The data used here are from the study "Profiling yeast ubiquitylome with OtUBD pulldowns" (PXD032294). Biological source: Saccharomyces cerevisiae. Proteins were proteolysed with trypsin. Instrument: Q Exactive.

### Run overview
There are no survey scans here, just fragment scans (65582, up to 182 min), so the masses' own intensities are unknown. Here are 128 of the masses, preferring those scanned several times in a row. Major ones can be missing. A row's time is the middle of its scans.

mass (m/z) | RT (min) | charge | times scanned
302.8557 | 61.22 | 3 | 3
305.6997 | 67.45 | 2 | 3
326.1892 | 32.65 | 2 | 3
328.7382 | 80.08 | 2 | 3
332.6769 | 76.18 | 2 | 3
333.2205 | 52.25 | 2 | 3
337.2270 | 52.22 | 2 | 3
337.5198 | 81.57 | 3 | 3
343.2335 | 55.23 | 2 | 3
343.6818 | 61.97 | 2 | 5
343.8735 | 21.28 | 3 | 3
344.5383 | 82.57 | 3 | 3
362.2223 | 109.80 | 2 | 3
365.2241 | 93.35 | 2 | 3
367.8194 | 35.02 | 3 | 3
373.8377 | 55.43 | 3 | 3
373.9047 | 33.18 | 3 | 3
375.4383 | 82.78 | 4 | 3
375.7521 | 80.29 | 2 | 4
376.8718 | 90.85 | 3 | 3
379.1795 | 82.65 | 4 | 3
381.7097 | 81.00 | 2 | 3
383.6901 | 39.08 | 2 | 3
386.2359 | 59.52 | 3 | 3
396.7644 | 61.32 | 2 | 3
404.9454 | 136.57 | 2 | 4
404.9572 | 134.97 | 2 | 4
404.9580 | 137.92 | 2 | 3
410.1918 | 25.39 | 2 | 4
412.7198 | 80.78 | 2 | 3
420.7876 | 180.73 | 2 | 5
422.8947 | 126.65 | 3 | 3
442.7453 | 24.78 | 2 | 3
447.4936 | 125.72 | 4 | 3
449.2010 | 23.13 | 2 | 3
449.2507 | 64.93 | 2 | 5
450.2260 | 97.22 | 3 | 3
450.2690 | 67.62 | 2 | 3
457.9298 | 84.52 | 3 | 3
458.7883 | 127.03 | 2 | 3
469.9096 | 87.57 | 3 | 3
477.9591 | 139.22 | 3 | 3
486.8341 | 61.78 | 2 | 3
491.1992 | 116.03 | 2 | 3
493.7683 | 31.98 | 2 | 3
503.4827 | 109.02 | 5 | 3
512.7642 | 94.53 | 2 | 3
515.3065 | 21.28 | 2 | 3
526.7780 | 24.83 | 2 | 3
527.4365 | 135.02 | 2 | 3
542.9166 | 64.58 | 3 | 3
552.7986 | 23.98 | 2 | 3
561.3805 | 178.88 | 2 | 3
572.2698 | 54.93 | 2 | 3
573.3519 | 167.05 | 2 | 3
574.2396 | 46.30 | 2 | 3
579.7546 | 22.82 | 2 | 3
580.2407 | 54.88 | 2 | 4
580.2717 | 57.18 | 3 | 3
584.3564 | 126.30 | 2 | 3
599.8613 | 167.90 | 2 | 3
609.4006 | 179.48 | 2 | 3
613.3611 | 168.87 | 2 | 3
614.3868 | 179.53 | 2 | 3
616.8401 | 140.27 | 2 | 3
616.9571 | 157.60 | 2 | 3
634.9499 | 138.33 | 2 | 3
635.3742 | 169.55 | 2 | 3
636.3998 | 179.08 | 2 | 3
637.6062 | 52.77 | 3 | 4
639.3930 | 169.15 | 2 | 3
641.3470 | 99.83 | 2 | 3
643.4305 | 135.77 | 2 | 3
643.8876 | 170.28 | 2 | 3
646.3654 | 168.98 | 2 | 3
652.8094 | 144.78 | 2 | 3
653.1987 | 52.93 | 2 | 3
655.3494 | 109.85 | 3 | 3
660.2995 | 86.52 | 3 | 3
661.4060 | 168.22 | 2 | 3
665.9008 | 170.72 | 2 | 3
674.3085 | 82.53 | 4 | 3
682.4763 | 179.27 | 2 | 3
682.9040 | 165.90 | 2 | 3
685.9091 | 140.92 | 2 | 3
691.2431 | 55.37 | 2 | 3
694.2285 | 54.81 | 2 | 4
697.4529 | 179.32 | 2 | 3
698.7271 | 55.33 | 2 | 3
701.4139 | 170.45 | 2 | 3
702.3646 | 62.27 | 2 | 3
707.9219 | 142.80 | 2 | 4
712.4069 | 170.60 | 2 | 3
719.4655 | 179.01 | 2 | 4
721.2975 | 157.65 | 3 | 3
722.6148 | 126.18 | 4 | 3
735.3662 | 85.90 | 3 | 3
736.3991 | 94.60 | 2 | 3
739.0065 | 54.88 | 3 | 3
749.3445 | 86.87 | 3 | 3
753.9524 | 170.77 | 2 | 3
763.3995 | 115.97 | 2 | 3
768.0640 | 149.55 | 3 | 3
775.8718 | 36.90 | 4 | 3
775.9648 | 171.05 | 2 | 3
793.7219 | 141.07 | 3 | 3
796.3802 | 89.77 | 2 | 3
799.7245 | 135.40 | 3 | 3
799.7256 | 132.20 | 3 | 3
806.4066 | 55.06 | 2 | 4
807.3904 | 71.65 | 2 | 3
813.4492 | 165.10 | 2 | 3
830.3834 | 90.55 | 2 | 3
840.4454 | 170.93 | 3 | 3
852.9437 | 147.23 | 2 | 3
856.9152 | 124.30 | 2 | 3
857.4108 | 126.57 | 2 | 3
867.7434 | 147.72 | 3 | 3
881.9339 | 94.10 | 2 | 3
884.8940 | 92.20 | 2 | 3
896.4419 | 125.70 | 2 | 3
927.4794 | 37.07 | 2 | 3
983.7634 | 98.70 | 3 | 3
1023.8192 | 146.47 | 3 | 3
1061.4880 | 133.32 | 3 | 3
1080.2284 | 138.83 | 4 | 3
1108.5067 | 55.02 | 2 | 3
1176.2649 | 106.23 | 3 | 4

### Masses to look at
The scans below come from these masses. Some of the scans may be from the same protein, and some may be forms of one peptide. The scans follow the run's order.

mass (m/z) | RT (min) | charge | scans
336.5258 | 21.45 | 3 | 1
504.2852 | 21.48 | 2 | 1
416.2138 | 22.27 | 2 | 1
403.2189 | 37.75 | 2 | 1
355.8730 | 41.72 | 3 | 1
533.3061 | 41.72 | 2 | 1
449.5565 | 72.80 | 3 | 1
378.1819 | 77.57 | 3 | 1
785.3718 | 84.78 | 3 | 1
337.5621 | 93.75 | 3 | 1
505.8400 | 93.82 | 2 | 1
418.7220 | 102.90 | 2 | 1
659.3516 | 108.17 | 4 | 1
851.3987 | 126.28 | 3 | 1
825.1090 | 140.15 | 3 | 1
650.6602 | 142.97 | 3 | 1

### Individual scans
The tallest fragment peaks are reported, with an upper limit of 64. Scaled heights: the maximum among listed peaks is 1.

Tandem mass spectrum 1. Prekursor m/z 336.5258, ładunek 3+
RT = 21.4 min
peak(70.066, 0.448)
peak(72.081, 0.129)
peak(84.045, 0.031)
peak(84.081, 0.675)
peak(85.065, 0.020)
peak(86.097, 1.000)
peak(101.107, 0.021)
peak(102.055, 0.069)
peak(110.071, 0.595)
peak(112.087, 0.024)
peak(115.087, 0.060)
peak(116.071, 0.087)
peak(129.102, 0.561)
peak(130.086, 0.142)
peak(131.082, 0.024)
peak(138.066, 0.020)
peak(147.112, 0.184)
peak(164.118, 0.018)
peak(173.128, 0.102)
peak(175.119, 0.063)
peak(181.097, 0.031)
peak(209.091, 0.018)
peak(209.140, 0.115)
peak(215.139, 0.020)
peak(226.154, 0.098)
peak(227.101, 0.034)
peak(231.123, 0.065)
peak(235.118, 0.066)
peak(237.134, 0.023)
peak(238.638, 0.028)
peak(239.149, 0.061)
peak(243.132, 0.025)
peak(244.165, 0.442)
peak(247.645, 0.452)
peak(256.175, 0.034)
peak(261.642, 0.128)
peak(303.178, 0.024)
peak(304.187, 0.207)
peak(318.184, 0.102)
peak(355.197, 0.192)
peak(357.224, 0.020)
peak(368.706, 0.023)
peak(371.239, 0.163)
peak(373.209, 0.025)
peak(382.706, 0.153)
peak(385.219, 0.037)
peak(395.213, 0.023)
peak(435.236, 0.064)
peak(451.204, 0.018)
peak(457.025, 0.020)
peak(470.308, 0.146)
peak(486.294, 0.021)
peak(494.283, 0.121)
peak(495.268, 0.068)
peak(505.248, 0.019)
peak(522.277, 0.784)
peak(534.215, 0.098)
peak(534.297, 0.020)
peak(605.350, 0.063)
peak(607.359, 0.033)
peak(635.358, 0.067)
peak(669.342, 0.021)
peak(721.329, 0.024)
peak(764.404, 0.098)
Marked peaks:
| m/z | ion |
|---|---|
| 147.112 | y1 |
| 244.165 | y2 |
| 373.209 | y3 |
| 486.294 | y4 |
| 256.175 | b2 |
| 385.219 | b3 |
| 522.277 | b4 |
| 261.642 | b4²⁺ |
| 635.358 | b5 |
| 318.184 | b5²⁺ |
| 764.404 | b6 |
| 382.706 | b6²⁺ |
| 129.102 | y1-H2O |
| 130.086 | y1-NH3 |
| 226.154 | y2-H2O |
| 355.197 | y3-H2O |
| 239.149 | b2-NH3 |
| 505.248 | b4-NH3 |
| 357.224 | a3 |
| 494.283 | a4 |
| 209.091 | int(EP-H2O) |
| 215.139 | int(IE-CO) |
| 227.101 | int(EP) |
| 243.132 | int(IE) |
| 70.066 | P immonium |
| 72.081 | V immonium |
| 84.045 | E-H2O immonium |
| 84.081 | K-NH3 immonium |
| 86.097 | L/I immonium |
| 101.107 | K immonium |
| 102.055 | E immonium |
| 110.071 | H immonium |
| 112.087 | R-NH3 immonium |
Candidate peptides:
1. VREHIEPK | very high, 99%
Source protein: Leucine--tRNA ligase, cytoplasmic (CDC60, P26637)

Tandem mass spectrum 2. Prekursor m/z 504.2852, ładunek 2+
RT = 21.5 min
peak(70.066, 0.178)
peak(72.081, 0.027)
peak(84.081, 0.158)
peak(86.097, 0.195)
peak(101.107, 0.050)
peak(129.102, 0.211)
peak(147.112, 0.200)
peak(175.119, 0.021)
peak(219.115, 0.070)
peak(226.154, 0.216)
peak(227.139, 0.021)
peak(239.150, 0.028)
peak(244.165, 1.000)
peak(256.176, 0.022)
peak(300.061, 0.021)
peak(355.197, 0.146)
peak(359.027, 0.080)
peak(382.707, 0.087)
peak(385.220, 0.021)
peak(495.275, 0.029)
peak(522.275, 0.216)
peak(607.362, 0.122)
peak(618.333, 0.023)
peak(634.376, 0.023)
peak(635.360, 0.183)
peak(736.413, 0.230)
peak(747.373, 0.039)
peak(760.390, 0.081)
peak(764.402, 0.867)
Same neutral mass as scan 1, at another charge and at about the same time. Recurring here: scan 1's b2, b3, b4, b5, b6, b6²⁺, y1 and y2.
Marked peaks:
| m/z | ion |
|---|---|
| 147.112 | y1 |
| 244.165 | y2 |
| 256.176 | b2 |
| 385.220 | b3 |
| 522.275 | b4 |
| 635.360 | b5 |
| 764.402 | b6 |
| 382.707 | b6²⁺ |
| 129.102 | y1-H2O |
| 226.154 | y2-H2O |
| 227.139 | y2-NH3 |
| 355.197 | y3-H2O |
| 239.150 | b2-NH3 |
| 618.333 | b5-NH3 |
| 747.373 | b6-NH3 |
| 607.362 | a5 |
| 736.413 | a6 |
| 495.275 | p-H2O²⁺ |
| 70.066 | P immonium |
| 72.081 | V immonium |
| 84.081 | K-NH3 immonium |
| 86.097 | L/I immonium |
| 101.107 | K immonium |
Candidate peptides:
1. VREHIEPK | very high, 99%
Source protein: Leucine--tRNA ligase, cytoplasmic (CDC60, P26637)

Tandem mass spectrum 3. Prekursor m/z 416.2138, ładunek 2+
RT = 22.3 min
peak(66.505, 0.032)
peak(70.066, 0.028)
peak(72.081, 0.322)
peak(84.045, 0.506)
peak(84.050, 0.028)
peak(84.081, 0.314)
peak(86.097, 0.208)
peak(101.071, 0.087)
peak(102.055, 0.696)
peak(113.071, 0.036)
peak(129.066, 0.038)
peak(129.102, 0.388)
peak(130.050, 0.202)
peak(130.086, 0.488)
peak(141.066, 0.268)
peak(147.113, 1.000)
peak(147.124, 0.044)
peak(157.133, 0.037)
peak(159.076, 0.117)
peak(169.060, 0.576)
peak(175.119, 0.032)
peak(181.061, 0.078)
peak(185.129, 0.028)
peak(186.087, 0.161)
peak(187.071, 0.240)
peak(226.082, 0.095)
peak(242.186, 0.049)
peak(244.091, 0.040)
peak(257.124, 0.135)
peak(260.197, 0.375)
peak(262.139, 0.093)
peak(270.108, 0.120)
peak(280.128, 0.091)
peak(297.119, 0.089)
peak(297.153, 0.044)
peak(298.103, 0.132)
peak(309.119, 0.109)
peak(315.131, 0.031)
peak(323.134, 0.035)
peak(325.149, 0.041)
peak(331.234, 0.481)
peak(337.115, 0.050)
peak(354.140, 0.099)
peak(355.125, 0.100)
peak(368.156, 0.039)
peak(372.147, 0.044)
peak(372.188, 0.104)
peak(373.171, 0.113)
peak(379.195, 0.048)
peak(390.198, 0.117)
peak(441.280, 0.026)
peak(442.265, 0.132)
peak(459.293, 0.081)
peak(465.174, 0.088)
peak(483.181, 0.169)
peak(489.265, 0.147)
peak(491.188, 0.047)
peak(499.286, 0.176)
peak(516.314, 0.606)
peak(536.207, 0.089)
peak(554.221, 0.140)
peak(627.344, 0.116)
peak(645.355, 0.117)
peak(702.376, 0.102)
Marked peaks:
| m/z | ion |
|---|---|
| 147.113 | y1 |
| 260.197 | y2 |
| 331.234 | y3 |
| 459.293 | y4 |
| 516.314 | y5 |
| 645.355 | y6 |
| 702.376 | y7 |
| 187.071 | b2 |
| 129.102 | y1-H2O |
| 130.086 | y1-NH3 |
| 242.186 | y2-H2O |
| 441.280 | y4-H2O |
| 442.265 | y4-NH3 |
| 499.286 | y5-NH3 |
| 627.344 | y6-H2O |
| 169.060 | b2-H2O |
| 298.103 | b3-H2O |
| 355.125 | b4-H2O |
| 483.181 | b5-H2O |
| 554.221 | b6-H2O |
| 102.055 | a1 |
| 159.076 | a2 |
| 157.133 | int(AL-CO) |
| 185.129 | int(AL) |
| 186.087 | int(GQ) |
| 226.082 | int(GEG-H2O) |
| 244.091 | int(GEG) |
| 257.124 | int(GQA) |
| 297.119 | int(EGQ-H2O) |
| 315.131 | int(EGQ) |
| 84.045 | E-H2O immonium |
| 84.081 | K-NH3 immonium |
| 86.097 | L/I immonium |
| 101.071 | Q immonium |
Candidate peptides:
1. EGEGQALK | very high, 99%
Source protein: Leucine--tRNA ligase, cytoplasmic (CDC60, P26637)

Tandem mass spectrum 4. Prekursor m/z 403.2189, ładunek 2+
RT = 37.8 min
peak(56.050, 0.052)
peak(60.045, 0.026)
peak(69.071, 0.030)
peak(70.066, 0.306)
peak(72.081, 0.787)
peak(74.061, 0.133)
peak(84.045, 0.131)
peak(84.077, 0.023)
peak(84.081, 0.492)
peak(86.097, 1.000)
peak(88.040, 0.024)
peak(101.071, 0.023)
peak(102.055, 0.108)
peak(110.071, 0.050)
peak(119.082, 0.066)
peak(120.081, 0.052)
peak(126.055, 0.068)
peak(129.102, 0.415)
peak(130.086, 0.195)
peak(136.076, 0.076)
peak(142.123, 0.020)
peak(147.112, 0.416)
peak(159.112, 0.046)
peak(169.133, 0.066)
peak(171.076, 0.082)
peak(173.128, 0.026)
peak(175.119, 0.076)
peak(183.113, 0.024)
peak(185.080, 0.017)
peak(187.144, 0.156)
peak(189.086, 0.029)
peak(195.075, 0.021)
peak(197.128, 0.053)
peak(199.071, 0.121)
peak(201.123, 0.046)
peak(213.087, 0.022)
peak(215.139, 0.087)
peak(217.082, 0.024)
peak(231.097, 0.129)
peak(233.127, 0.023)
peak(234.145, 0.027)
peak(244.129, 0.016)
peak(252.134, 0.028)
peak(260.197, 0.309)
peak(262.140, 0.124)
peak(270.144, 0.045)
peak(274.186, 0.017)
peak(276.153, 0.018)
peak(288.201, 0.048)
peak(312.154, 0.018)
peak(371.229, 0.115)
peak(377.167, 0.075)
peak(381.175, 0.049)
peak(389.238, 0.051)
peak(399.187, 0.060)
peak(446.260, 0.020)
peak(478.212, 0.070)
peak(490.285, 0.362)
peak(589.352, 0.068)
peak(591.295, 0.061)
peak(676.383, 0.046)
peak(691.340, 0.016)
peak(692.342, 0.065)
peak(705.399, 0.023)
Marked peaks:
| m/z | ion |
|---|---|
| 147.112 | y1 |
| 260.197 | y2 |
| 389.238 | y3 |
| 490.285 | y4 |
| 589.352 | y5 |
| 676.383 | y6 |
| 217.082 | b2 |
| 129.102 | y1-H2O |
| 130.086 | y1-NH3 |
| 371.229 | y3-H2O |
| 199.071 | b2-H2O |
| 399.187 | b4-H2O |
| 102.055 | a1 |
| 189.086 | a2 |
| 173.128 | int(VT-CO) |
| 183.113 | int(VT-H2O) |
| 201.123 | int(VT) |
| 213.087 | int(TE-H2O) |
| 231.097 | int(TE) |
| 60.045 | S immonium |
| 72.081 | V immonium |
| 74.061 | T immonium |
| 84.045 | E-H2O immonium |
| 84.081 | K-NH3 immonium |
| 86.097 | L/I immonium |
Candidate peptides:
1. ESVTEIK | very high, 99%
Source protein: Phosphatidylethanolamine N-methyltransferase (CHO2, P05374)

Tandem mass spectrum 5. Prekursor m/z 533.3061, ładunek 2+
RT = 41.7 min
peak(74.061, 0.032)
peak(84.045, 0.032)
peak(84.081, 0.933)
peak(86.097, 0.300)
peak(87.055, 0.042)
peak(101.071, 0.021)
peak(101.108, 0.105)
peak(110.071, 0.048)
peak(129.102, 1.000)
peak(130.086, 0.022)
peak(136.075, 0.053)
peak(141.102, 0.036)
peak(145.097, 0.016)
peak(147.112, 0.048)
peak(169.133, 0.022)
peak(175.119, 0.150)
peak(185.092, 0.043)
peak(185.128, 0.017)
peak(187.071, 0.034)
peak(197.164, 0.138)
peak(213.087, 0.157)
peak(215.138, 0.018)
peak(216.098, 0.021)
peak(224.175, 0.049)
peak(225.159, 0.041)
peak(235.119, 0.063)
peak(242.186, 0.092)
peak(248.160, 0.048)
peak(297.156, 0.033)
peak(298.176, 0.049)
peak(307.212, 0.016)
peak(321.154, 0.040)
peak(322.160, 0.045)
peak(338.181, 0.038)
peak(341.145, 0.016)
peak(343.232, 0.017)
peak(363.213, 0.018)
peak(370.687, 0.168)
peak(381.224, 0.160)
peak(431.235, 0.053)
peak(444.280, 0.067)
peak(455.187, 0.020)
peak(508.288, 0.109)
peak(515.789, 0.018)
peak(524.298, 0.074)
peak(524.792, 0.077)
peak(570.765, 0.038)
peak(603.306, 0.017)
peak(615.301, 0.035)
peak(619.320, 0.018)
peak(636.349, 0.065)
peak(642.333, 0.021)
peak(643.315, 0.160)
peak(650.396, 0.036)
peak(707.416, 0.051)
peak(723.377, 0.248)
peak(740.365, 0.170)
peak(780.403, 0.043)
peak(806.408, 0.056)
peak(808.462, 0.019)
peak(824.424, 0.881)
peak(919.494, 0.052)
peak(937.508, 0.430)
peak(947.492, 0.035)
Marked peaks:
| m/z | ion |
|---|---|
| 175.119 | y1 |
| 338.181 | y2 |
| 508.288 | y4 |
| 636.349 | y5 |
| 723.377 | y6 |
| 824.424 | y7 |
| 937.508 | y8 |
| 242.186 | b2 |
| 343.232 | b3 |
| 321.154 | y2-NH3 |
| 619.320 | y5-NH3 |
| 806.408 | y7-H2O |
| 919.494 | y8-H2O |
| 224.175 | b2-H2O |
| 225.159 | b2-NH3 |
| 101.108 | a1 |
| 524.298 | p-H2O²⁺ |
| 524.792 | p-NH3²⁺ |
| 215.138 | int(LT) |
| 216.098 | int(SQ) |
| 74.061 | T immonium |
| 84.045 | Q-NH3 immonium |
| 84.081 | K-NH3 immonium |
| 86.097 | L/I immonium |
| 101.071 | Q immonium |
| 136.075 | Y immonium |
Candidate peptides:
1. KLTSQGIYR | very high, 99%
Source protein: Phosphatidylethanolamine N-methyltransferase (CHO2, P05374)

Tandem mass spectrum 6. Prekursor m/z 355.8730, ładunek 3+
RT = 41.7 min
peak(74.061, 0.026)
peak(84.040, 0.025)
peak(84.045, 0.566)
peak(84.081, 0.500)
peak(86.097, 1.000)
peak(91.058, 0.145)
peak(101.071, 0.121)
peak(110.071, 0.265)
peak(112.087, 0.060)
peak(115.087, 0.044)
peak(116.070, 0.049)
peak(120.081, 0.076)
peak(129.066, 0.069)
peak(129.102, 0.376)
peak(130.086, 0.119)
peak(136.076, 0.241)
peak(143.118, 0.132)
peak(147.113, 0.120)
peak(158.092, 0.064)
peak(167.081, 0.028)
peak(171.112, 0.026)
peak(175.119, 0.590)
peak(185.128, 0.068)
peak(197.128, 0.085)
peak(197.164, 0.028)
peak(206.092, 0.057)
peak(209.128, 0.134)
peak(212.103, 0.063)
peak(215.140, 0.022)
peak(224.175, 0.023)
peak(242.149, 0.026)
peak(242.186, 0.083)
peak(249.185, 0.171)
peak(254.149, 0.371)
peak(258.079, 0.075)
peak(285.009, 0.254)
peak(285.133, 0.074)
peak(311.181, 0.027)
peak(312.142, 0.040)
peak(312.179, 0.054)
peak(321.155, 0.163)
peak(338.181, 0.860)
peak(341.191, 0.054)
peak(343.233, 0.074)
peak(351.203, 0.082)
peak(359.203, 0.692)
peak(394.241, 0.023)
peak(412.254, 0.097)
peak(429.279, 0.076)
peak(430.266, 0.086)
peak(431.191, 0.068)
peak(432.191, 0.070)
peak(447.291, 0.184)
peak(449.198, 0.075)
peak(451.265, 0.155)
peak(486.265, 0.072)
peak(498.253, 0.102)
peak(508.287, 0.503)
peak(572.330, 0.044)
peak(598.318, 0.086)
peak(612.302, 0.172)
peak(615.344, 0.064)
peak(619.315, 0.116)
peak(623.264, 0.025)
The same neutral mass as scan 5, at another charge and at about the same time. The peaks in common include that scan's b2, b3, y1, y2 and y4.
Marked peaks:
| m/z | ion |
|---|---|
| 175.119 | y1 |
| 338.181 | y2 |
| 451.265 | y3 |
| 508.287 | y4 |
| 242.186 | b2 |
| 343.233 | b3 |
| 430.266 | b4 |
| 615.344 | b6 |
| 158.092 | y1-NH3 |
| 321.155 | y2-NH3 |
| 619.315 | y5-NH3 |
| 224.175 | b2-H2O |
| 412.254 | b4-H2O |
| 598.318 | b6-NH3 |
| 143.118 | int(GI-CO) |
| 171.112 | int(GI) |
| 197.128 | int(LT-H2O) |
| 215.140 | int(LT) |
| 74.061 | T immonium |
| 84.045 | Q-NH3 immonium |
| 84.081 | K-NH3 immonium |
| 86.097 | L/I immonium |
| 101.071 | Q immonium |
| 112.087 | R-NH3 immonium |
| 136.076 | Y immonium |
Candidate peptides:
1. KLTSQGIYR | very high, 99%
Source protein: Phosphatidylethanolamine N-methyltransferase (CHO2, P05374)

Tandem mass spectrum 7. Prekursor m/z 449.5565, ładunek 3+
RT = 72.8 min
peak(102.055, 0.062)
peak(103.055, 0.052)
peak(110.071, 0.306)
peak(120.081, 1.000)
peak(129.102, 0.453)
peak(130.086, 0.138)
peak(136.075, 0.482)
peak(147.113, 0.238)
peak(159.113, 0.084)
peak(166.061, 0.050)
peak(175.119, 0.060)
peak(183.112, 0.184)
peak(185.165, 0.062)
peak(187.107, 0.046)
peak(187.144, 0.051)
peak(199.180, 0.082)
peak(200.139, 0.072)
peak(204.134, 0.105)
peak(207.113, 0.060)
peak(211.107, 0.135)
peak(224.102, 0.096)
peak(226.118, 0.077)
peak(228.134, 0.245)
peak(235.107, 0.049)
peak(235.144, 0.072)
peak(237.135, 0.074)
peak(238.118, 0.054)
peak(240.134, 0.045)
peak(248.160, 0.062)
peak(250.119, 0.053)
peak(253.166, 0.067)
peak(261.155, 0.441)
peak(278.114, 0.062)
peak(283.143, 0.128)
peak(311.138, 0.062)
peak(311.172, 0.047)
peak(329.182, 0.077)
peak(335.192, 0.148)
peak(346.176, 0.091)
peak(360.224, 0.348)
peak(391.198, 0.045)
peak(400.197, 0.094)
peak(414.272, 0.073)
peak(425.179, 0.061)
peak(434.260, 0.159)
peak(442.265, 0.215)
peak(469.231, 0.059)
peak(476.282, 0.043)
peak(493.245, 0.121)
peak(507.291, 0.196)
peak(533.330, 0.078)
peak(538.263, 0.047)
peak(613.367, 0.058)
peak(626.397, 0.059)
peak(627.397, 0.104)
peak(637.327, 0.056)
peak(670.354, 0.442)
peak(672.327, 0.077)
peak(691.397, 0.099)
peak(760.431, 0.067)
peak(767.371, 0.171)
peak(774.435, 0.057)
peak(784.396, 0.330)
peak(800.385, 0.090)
Marked peaks:
| m/z | ion |
|---|---|
| 147.113 | y1 |
| 261.155 | y2 |
| 538.263 | y4 |
| 637.327 | y5 |
| 800.385 | y6 |
| 469.231 | y7²⁺ |
| 346.176 | y8³⁺ |
| 311.138 | b2 |
| 129.102 | y1-H2O |
| 130.086 | y1-NH3 |
| 283.143 | a2 |
| 400.197 | int(YVH) |
| 110.071 | H immonium |
| 120.081 | F immonium |
| 136.075 | Y immonium |
Candidate peptides:
1. FYVHYVNYNK | very high, 99%
Source protein: Histone acetyltransferase ESA1 (ESA1, Q08649)
Likely also present: LNYFVGGK, 2+, precursor 449.25. Ions: y2 204.134, b2 228.134, y4 360.224, b3 391.198, y5 507.291, y6 670.354, y7 784.396

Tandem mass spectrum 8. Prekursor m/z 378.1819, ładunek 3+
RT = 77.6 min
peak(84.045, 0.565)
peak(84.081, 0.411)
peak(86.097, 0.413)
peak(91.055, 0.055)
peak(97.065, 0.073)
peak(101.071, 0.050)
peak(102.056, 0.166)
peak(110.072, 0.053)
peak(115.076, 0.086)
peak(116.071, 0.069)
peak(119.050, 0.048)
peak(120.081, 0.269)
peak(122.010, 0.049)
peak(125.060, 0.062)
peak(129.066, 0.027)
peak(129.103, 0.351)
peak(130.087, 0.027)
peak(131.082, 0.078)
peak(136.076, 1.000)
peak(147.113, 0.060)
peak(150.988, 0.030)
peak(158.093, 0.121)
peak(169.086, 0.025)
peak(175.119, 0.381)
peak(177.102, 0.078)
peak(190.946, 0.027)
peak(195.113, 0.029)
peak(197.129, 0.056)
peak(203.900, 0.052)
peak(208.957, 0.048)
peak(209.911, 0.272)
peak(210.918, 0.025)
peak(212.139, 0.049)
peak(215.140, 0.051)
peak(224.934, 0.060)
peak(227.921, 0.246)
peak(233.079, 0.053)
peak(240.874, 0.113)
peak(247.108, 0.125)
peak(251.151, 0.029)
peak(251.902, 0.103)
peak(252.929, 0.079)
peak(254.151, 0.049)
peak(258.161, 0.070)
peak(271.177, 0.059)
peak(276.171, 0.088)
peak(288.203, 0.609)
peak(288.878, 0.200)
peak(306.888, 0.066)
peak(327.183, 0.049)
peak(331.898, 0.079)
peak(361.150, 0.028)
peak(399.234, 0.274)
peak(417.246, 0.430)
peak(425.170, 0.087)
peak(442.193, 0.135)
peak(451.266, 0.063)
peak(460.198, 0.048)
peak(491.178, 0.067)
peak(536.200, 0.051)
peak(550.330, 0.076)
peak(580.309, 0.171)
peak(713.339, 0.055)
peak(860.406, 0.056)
Marked peaks:
| m/z | ion |
|---|---|
| 175.119 | y1 |
| 288.203 | y2 |
| 417.246 | y3 |
| 580.309 | y4 |
| 276.171 | b2 |
| 425.170 | b3 |
| 158.093 | y1-NH3 |
| 271.177 | y2-NH3 |
| 399.234 | y3-H2O |
| 258.161 | b2-H2O |
| 536.200 | b4-NH3 |
| 84.045 | E-H2O immonium |
| 84.081 | K-NH3 immonium |
| 86.097 | L/I immonium |
| 101.071 | Q immonium |
| 102.056 | E immonium |
| 120.081 | F immonium |
| 136.076 | Y immonium |
Candidate peptides:
1. KFC[Methylthio]QYEIR | very high, 99%
Source protein: Phosphatidylethanolamine N-methyltransferase (CHO2, P05374)

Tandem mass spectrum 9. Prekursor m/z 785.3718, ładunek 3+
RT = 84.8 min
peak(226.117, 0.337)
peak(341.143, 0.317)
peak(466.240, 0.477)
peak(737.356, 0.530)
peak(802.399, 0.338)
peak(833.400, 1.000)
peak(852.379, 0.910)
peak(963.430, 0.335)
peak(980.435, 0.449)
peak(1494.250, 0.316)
Marked peaks:
| m/z | ion |
|---|---|
| 466.240 | y4 |
| 737.356 | y7 |
| 852.379 | y8 |
| 980.435 | y9 |
| 833.400 | b8 |
| 963.430 | y9-NH3 |
| 226.117 | int(PQ) |
| 341.143 | int(PQD) |
Candidate peptides:
1. KATNTSETPQDSLQDGVDGFSR at M+1 | low, 60%
Source protein: Histone acetyltransferase ESA1 (ESA1, Q08649), if the peptide is right

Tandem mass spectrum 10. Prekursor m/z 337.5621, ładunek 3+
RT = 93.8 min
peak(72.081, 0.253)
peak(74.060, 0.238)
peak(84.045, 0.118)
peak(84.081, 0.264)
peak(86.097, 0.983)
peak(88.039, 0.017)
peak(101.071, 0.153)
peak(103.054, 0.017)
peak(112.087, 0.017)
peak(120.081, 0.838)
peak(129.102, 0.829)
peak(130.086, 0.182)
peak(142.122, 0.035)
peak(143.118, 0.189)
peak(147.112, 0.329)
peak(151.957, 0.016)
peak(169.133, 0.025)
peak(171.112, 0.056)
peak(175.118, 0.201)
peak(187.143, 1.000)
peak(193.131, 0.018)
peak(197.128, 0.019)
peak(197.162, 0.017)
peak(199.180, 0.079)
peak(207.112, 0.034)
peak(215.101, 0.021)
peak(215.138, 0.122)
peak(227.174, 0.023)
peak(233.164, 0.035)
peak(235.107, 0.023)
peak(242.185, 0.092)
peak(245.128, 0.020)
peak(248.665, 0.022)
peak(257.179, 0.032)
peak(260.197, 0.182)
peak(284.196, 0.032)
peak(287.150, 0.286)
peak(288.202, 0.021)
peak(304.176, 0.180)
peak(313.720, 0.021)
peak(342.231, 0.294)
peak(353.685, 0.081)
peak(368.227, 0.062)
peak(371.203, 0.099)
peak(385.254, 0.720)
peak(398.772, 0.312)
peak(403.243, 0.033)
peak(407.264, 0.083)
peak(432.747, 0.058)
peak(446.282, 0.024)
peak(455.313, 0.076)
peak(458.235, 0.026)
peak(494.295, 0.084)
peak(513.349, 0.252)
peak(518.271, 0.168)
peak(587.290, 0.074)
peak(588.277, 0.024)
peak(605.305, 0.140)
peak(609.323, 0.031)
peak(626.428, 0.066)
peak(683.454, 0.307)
Marked peaks:
| m/z | ion |
|---|---|
| 175.118 | y1 |
| 288.202 | y2 |
| 385.254 | y3 |
| 193.131 | y3²⁺ |
| 513.349 | y4 |
| 257.179 | y4²⁺ |
| 683.454 | y6 |
| 342.231 | y6²⁺ |
| 398.772 | y7²⁺ |
| 455.313 | y8²⁺ |
| 215.138 | b2 |
| 626.428 | b6 |
| 368.227 | y3-NH3 |
| 248.665 | y4-NH3²⁺ |
| 197.128 | b2-H2O |
| 74.060 | a1 |
| 187.143 | a2 |
| 143.118 | int(LG-CO) |
| 171.112 | int(LG) |
| 199.180 | int(LL-CO) |
| 227.174 | int(LL) |
| 242.185 | int(LK) |
| 284.196 | int(LLG) |
| 84.081 | K-NH3 immonium |
| 86.097 | L/I immonium |
| 112.087 | R-NH3 immonium |
Candidate peptides:
1. TLLGLKPLR | very high, 99%
Source protein: Phosphatidylethanolamine N-methyltransferase (CHO2, P05374)
Likely also present: FRVDSFIK, 3+, precursor 337.86. Ions: y1 147.112, y2 260.197, b2 304.176, b3 403.243, y3 407.264, y4 494.295, b4 518.271, b5 605.305, y5 609.323

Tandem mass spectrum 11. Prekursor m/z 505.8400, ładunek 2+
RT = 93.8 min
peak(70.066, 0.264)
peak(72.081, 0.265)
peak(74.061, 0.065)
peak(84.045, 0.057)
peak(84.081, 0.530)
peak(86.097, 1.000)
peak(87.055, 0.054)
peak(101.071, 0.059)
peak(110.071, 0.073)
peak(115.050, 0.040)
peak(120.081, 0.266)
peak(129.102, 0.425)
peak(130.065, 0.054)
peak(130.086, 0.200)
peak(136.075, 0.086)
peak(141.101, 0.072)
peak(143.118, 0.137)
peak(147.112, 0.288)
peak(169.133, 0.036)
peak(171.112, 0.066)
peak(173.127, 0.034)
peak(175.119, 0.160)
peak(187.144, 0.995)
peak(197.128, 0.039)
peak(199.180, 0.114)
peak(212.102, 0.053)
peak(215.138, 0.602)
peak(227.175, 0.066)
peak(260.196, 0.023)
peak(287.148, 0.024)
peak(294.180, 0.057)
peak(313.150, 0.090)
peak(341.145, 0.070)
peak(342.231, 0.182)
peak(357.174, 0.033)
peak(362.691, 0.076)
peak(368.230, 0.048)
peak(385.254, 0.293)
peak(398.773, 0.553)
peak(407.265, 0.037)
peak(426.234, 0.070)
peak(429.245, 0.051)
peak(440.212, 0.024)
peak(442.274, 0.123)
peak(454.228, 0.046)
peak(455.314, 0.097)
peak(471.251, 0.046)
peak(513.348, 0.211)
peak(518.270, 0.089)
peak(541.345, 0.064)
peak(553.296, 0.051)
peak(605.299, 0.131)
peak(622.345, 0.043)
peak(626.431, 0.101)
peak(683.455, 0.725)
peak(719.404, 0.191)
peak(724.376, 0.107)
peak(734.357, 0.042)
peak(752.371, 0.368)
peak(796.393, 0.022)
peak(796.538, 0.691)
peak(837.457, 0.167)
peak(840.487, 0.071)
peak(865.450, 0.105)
The same neutral mass as scan 10, at another charge and at about the same time. Recurring here: scan 10's b2, y1, y3, y4, y6, y6²⁺, y7²⁺ and y8²⁺.
Marked peaks:
| m/z | ion |
|---|---|
| 175.119 | y1 |
| 385.254 | y3 |
| 513.348 | y4 |
| 683.455 | y6 |
| 342.231 | y6²⁺ |
| 796.538 | y7 |
| 398.773 | y7²⁺ |
| 455.314 | y8²⁺ |
| 215.138 | b2 |
| 368.230 | y3-NH3 |
| 197.128 | b2-H2O |
| 74.061 | a1 |
| 187.144 | a2 |
| 143.118 | int(LG-CO) |
| 171.112 | int(LG) |
| 199.180 | int(LL-CO) |
| 227.175 | int(LL) |
| 70.066 | P immonium |
| 84.081 | K-NH3 immonium |
| 86.097 | L/I immonium |
Candidate peptides:
1. TLLGLKPLR | very high, 99%
Source protein: Phosphatidylethanolamine N-methyltransferase (CHO2, P05374)
Likely also present: FRVDSFIK, 2+, precursor 506.28. Ions: y1 147.112, y2 260.196, y3 407.265, b4 518.270, b5 605.299, b6 752.371, b7 865.450

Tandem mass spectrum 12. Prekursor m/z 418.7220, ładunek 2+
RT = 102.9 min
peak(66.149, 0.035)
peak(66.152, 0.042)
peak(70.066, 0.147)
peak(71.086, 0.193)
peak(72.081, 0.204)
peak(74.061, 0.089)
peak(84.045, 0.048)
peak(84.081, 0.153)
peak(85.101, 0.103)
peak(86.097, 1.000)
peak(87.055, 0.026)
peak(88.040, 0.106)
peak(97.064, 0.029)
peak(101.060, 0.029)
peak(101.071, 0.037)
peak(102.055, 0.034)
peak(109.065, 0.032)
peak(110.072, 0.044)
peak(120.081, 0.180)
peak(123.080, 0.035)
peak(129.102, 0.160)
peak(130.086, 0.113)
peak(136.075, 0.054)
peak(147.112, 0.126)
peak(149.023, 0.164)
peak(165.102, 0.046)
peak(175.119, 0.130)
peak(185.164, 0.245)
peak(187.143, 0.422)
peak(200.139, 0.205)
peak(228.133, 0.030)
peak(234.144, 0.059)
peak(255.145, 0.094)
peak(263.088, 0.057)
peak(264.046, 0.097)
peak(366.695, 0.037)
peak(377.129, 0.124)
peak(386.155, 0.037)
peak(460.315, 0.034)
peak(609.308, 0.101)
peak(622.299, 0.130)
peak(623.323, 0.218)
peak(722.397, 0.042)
Marked peaks:
| m/z | ion |
|---|---|
| 147.112 | y1 |
| 234.144 | y2 |
| 460.315 | y4 |
| 609.308 | y5 |
| 722.397 | y6 |
| 228.133 | b2 |
| 377.129 | b3 |
| 129.102 | y1-H2O |
| 130.086 | y1-NH3 |
| 87.055 | a1 |
| 200.139 | a2 |
| 84.081 | K-NH3 immonium |
| 86.097 | L/I immonium |
Candidate peptides:
1. NLC[Methylthio]LLSK | very high, 99%
Source protein: Histone acetyltransferase ESA1 (ESA1, Q08649)

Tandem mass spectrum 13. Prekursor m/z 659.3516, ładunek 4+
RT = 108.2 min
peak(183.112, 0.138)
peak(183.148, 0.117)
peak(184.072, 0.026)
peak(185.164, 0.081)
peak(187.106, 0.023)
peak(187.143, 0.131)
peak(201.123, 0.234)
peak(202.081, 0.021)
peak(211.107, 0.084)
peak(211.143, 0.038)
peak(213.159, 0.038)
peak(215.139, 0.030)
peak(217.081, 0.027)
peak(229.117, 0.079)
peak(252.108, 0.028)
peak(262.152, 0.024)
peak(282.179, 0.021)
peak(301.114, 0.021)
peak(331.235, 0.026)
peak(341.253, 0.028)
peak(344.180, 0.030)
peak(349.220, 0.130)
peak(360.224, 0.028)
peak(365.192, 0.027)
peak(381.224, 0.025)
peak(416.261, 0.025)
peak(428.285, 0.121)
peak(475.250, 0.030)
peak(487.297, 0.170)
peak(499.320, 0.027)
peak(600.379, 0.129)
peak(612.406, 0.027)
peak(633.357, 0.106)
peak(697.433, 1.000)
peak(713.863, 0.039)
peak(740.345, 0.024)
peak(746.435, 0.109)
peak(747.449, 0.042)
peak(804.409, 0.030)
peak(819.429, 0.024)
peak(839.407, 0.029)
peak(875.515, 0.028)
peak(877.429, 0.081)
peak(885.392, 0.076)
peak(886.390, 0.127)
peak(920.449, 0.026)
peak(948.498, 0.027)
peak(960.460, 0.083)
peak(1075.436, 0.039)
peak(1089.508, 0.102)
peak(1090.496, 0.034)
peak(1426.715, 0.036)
Marked peaks:
| m/z | ion |
|---|---|
| 416.261 | y3 |
| 487.297 | y4 |
| 600.379 | y5 |
| 697.433 | y6 |
| 349.220 | y6²⁺ |
| 341.253 | b3 |
| 633.357 | b5 |
| 746.435 | b6 |
| 1426.715 | b12 |
| 713.863 | b12²⁺ |
| 183.148 | int(IP-CO) |
| 184.072 | int(NS-H2O) |
| 185.164 | int(LV-CO) |
| 187.106 | int(SV) |
| 202.081 | int(NS) |
| 211.143 | int(IP) |
| 213.159 | int(LV) |
| 217.081 | int(ES) |
| 282.179 | int(PLA) |
Candidate peptides:
1. KLVYEIPTEHESPNNSVPLALQR | high, 90%
Source protein: Ubiquitin carboxyl-terminal hydrolase 15 (UBP15, P50101)

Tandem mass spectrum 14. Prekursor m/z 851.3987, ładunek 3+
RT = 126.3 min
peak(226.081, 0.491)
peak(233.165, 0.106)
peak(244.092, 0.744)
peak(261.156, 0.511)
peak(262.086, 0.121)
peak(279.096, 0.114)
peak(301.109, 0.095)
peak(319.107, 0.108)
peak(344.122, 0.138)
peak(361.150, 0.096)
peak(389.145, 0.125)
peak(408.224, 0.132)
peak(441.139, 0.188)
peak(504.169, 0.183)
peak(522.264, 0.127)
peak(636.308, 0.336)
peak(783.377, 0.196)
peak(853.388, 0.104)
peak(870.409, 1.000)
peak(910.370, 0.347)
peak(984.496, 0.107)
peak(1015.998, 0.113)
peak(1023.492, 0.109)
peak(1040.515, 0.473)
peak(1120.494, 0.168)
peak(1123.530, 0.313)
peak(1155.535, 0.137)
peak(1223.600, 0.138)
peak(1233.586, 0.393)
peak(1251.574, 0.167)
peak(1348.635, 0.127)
Marked peaks:
| m/z | ion |
|---|---|
| 261.156 | y2 |
| 408.224 | y3 |
| 522.264 | y4 |
| 636.308 | y5 |
| 783.377 | y6 |
| 870.409 | y7 |
| 1040.515 | y9 |
| 1015.998 | y17²⁺ |
| 244.092 | b2 |
| 853.388 | y7-NH3 |
| 1023.492 | y9-NH3 |
| 226.081 | b2-H2O |
| 389.145 | b3-H2O |
| 504.169 | b4-H2O |
| 910.370 | b7-H2O |
| 1120.494 | b9-H2O |
| 1233.586 | b10-H2O |
| 262.086 | int(NM[Oxidation]) |
| 279.096 | int(YD) |
| 319.107 | int(NM[Oxidation]G) |
Candidate peptides:
1. ENYDYSRPLINM[Oxidation]GLSFNNFNK | high, 90%
Source protein: Phosphatidylethanolamine N-methyltransferase (CHO2, P05374)

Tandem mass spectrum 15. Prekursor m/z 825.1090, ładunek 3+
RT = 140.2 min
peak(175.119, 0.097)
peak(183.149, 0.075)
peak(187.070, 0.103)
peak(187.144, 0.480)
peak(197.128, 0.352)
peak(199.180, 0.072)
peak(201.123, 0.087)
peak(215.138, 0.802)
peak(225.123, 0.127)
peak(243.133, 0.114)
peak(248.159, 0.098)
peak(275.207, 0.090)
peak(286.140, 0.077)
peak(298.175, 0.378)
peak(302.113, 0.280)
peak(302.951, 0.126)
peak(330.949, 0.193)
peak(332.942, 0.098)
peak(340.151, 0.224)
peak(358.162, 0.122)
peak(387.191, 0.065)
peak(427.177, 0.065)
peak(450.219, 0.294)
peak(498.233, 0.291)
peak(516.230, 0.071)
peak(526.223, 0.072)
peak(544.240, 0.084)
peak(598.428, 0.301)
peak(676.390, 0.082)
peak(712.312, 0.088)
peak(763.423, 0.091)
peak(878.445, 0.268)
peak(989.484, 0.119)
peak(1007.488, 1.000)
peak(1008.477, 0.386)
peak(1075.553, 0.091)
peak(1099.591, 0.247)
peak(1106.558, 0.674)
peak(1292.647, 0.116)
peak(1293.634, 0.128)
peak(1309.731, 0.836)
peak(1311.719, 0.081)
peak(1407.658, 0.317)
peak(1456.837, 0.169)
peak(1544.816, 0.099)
Marked peaks:
| m/z | ion |
|---|---|
| 275.207 | y2 |
| 598.428 | y5 |
| 1099.591 | y9 |
| 1309.731 | y11 |
| 215.138 | b2 |
| 197.128 | b2-H2O |
| 298.175 | b3-H2O |
| 187.144 | a2 |
| 286.140 | int(GDL) |
| 712.312 | int(PIDEEQ) |
Candidate peptides:
1. LTTLDTGDLSFPIDEEQPILKK | low, 60%
Source protein: Uncharacterized membrane protein YDL180W (YDL180W, Q12301), if the peptide is right
Likely also present: EIDWVEDSLLSDTK, 2+, precursor 825.40. Ions: b2 243.133, y2 248.159, b3 358.162, y4 450.219, b4 544.240, y6 676.390, y8 878.445, y9 1007.488, y10 1106.558, y12 1407.658

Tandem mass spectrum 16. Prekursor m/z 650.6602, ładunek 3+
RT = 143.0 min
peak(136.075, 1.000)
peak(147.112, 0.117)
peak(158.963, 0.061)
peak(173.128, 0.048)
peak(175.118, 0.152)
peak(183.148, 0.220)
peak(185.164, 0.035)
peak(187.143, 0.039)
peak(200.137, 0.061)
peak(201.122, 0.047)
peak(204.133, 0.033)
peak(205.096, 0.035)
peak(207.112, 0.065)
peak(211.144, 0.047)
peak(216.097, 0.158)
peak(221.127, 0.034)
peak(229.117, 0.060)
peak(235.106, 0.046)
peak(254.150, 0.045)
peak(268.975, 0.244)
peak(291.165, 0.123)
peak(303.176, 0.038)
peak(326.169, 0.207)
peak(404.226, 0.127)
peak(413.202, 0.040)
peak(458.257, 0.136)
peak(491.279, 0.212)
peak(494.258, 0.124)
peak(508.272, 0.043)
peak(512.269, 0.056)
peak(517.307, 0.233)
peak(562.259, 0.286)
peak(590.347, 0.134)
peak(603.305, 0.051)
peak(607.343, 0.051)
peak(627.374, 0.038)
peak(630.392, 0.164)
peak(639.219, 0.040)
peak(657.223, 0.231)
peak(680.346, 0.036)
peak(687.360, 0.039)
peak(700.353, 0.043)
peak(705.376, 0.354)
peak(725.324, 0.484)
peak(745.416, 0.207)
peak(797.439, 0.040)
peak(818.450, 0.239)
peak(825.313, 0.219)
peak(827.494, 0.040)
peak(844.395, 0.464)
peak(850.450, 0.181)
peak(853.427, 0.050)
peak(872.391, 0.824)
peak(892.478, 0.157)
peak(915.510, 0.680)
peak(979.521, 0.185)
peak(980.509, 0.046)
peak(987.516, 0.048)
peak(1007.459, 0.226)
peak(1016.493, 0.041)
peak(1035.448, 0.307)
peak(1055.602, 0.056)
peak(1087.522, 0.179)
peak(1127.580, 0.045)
Marked peaks:
| m/z | ion |
|---|---|
| 147.112 | y1 |
| 204.133 | y2 |
| 291.165 | y3 |
| 491.279 | y5 |
| 590.347 | y6 |
| 705.376 | y7 |
| 818.450 | y8 |
| 915.510 | y9 |
| 458.257 | y9²⁺ |
| 562.259 | b4 |
| 725.324 | b5 |
| 872.391 | b6 |
| 1035.448 | b7 |
| 687.360 | y7-H2O |
| 844.395 | a6 |
| 1007.459 | a7 |
| 173.128 | int(SI-CO) |
| 183.148 | int(PL-CO) |
| 201.122 | int(SI) |
| 211.144 | int(PL) |
| 229.117 | int(LD) |
| 326.169 | int(PLD) |
| 512.269 | int(PLDVS) |
| 136.075 | Y immonium |
Candidate peptides:
1. REFEYFYPLDVSISGK | very high, 99%
Source protein: Leucine--tRNA ligase, cytoplasmic (CDC60, P26637)

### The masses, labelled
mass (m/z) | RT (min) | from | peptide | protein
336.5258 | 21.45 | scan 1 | VREHIEPK | CDC60
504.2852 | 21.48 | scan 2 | VREHIEPK | CDC60
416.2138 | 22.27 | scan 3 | EGEGQALK | CDC60
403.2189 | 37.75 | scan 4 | ESVTEIK | CHO2
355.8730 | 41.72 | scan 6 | KLTSQGIYR | CHO2
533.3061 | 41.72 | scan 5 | KLTSQGIYR | CHO2
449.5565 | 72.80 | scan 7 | FYVHYVNYNK | ESA1
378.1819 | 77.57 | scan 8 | KFC[Methylthio]QYEIR | CHO2
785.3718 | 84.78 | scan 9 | KATNTSETPQDSLQDGVDGFSR at M+1 (uncertain) | ESA1, if the peptide is right
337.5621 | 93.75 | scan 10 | TLLGLKPLR | CHO2
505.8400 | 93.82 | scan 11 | TLLGLKPLR | CHO2
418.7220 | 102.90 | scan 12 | NLC[Methylthio]LLSK | ESA1
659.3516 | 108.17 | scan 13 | KLVYEIPTEHESPNNSVPLALQR | UBP15
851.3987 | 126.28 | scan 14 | ENYDYSRPLINM[Oxidation]GLSFNNFNK | CHO2
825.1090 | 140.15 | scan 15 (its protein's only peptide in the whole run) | LTTLDTGDLSFPIDEEQPILKK (uncertain) | YDL180W, if the peptide is right (rests on one peptide)
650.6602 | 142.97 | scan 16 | REFEYFYPLDVSISGK | CDC60

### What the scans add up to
- Scans 1, 2, 3 and 16: 3 peptides of Leucine--tRNA ligase, cytoplasmic (CDC60, P26637). These scans cover residues 675-690, 924-931 and 982-989 of its 1090 residues.
- Scans 4, 5, 6, 8, 10, 11 and 14: 5 peptides of Phosphatidylethanolamine N-methyltransferase (CHO2, P05374). These scans cover residues 156-163, 340-360, 513-521, 587-595 and 731-737 of its 869 residues.
- Scans 7 and 12: 2 peptides of Histone acetyltransferase ESA1 (ESA1, Q08649). These scans cover residues 52-61 and 250-256 of its 445 residues. Scan 9 may belong here too.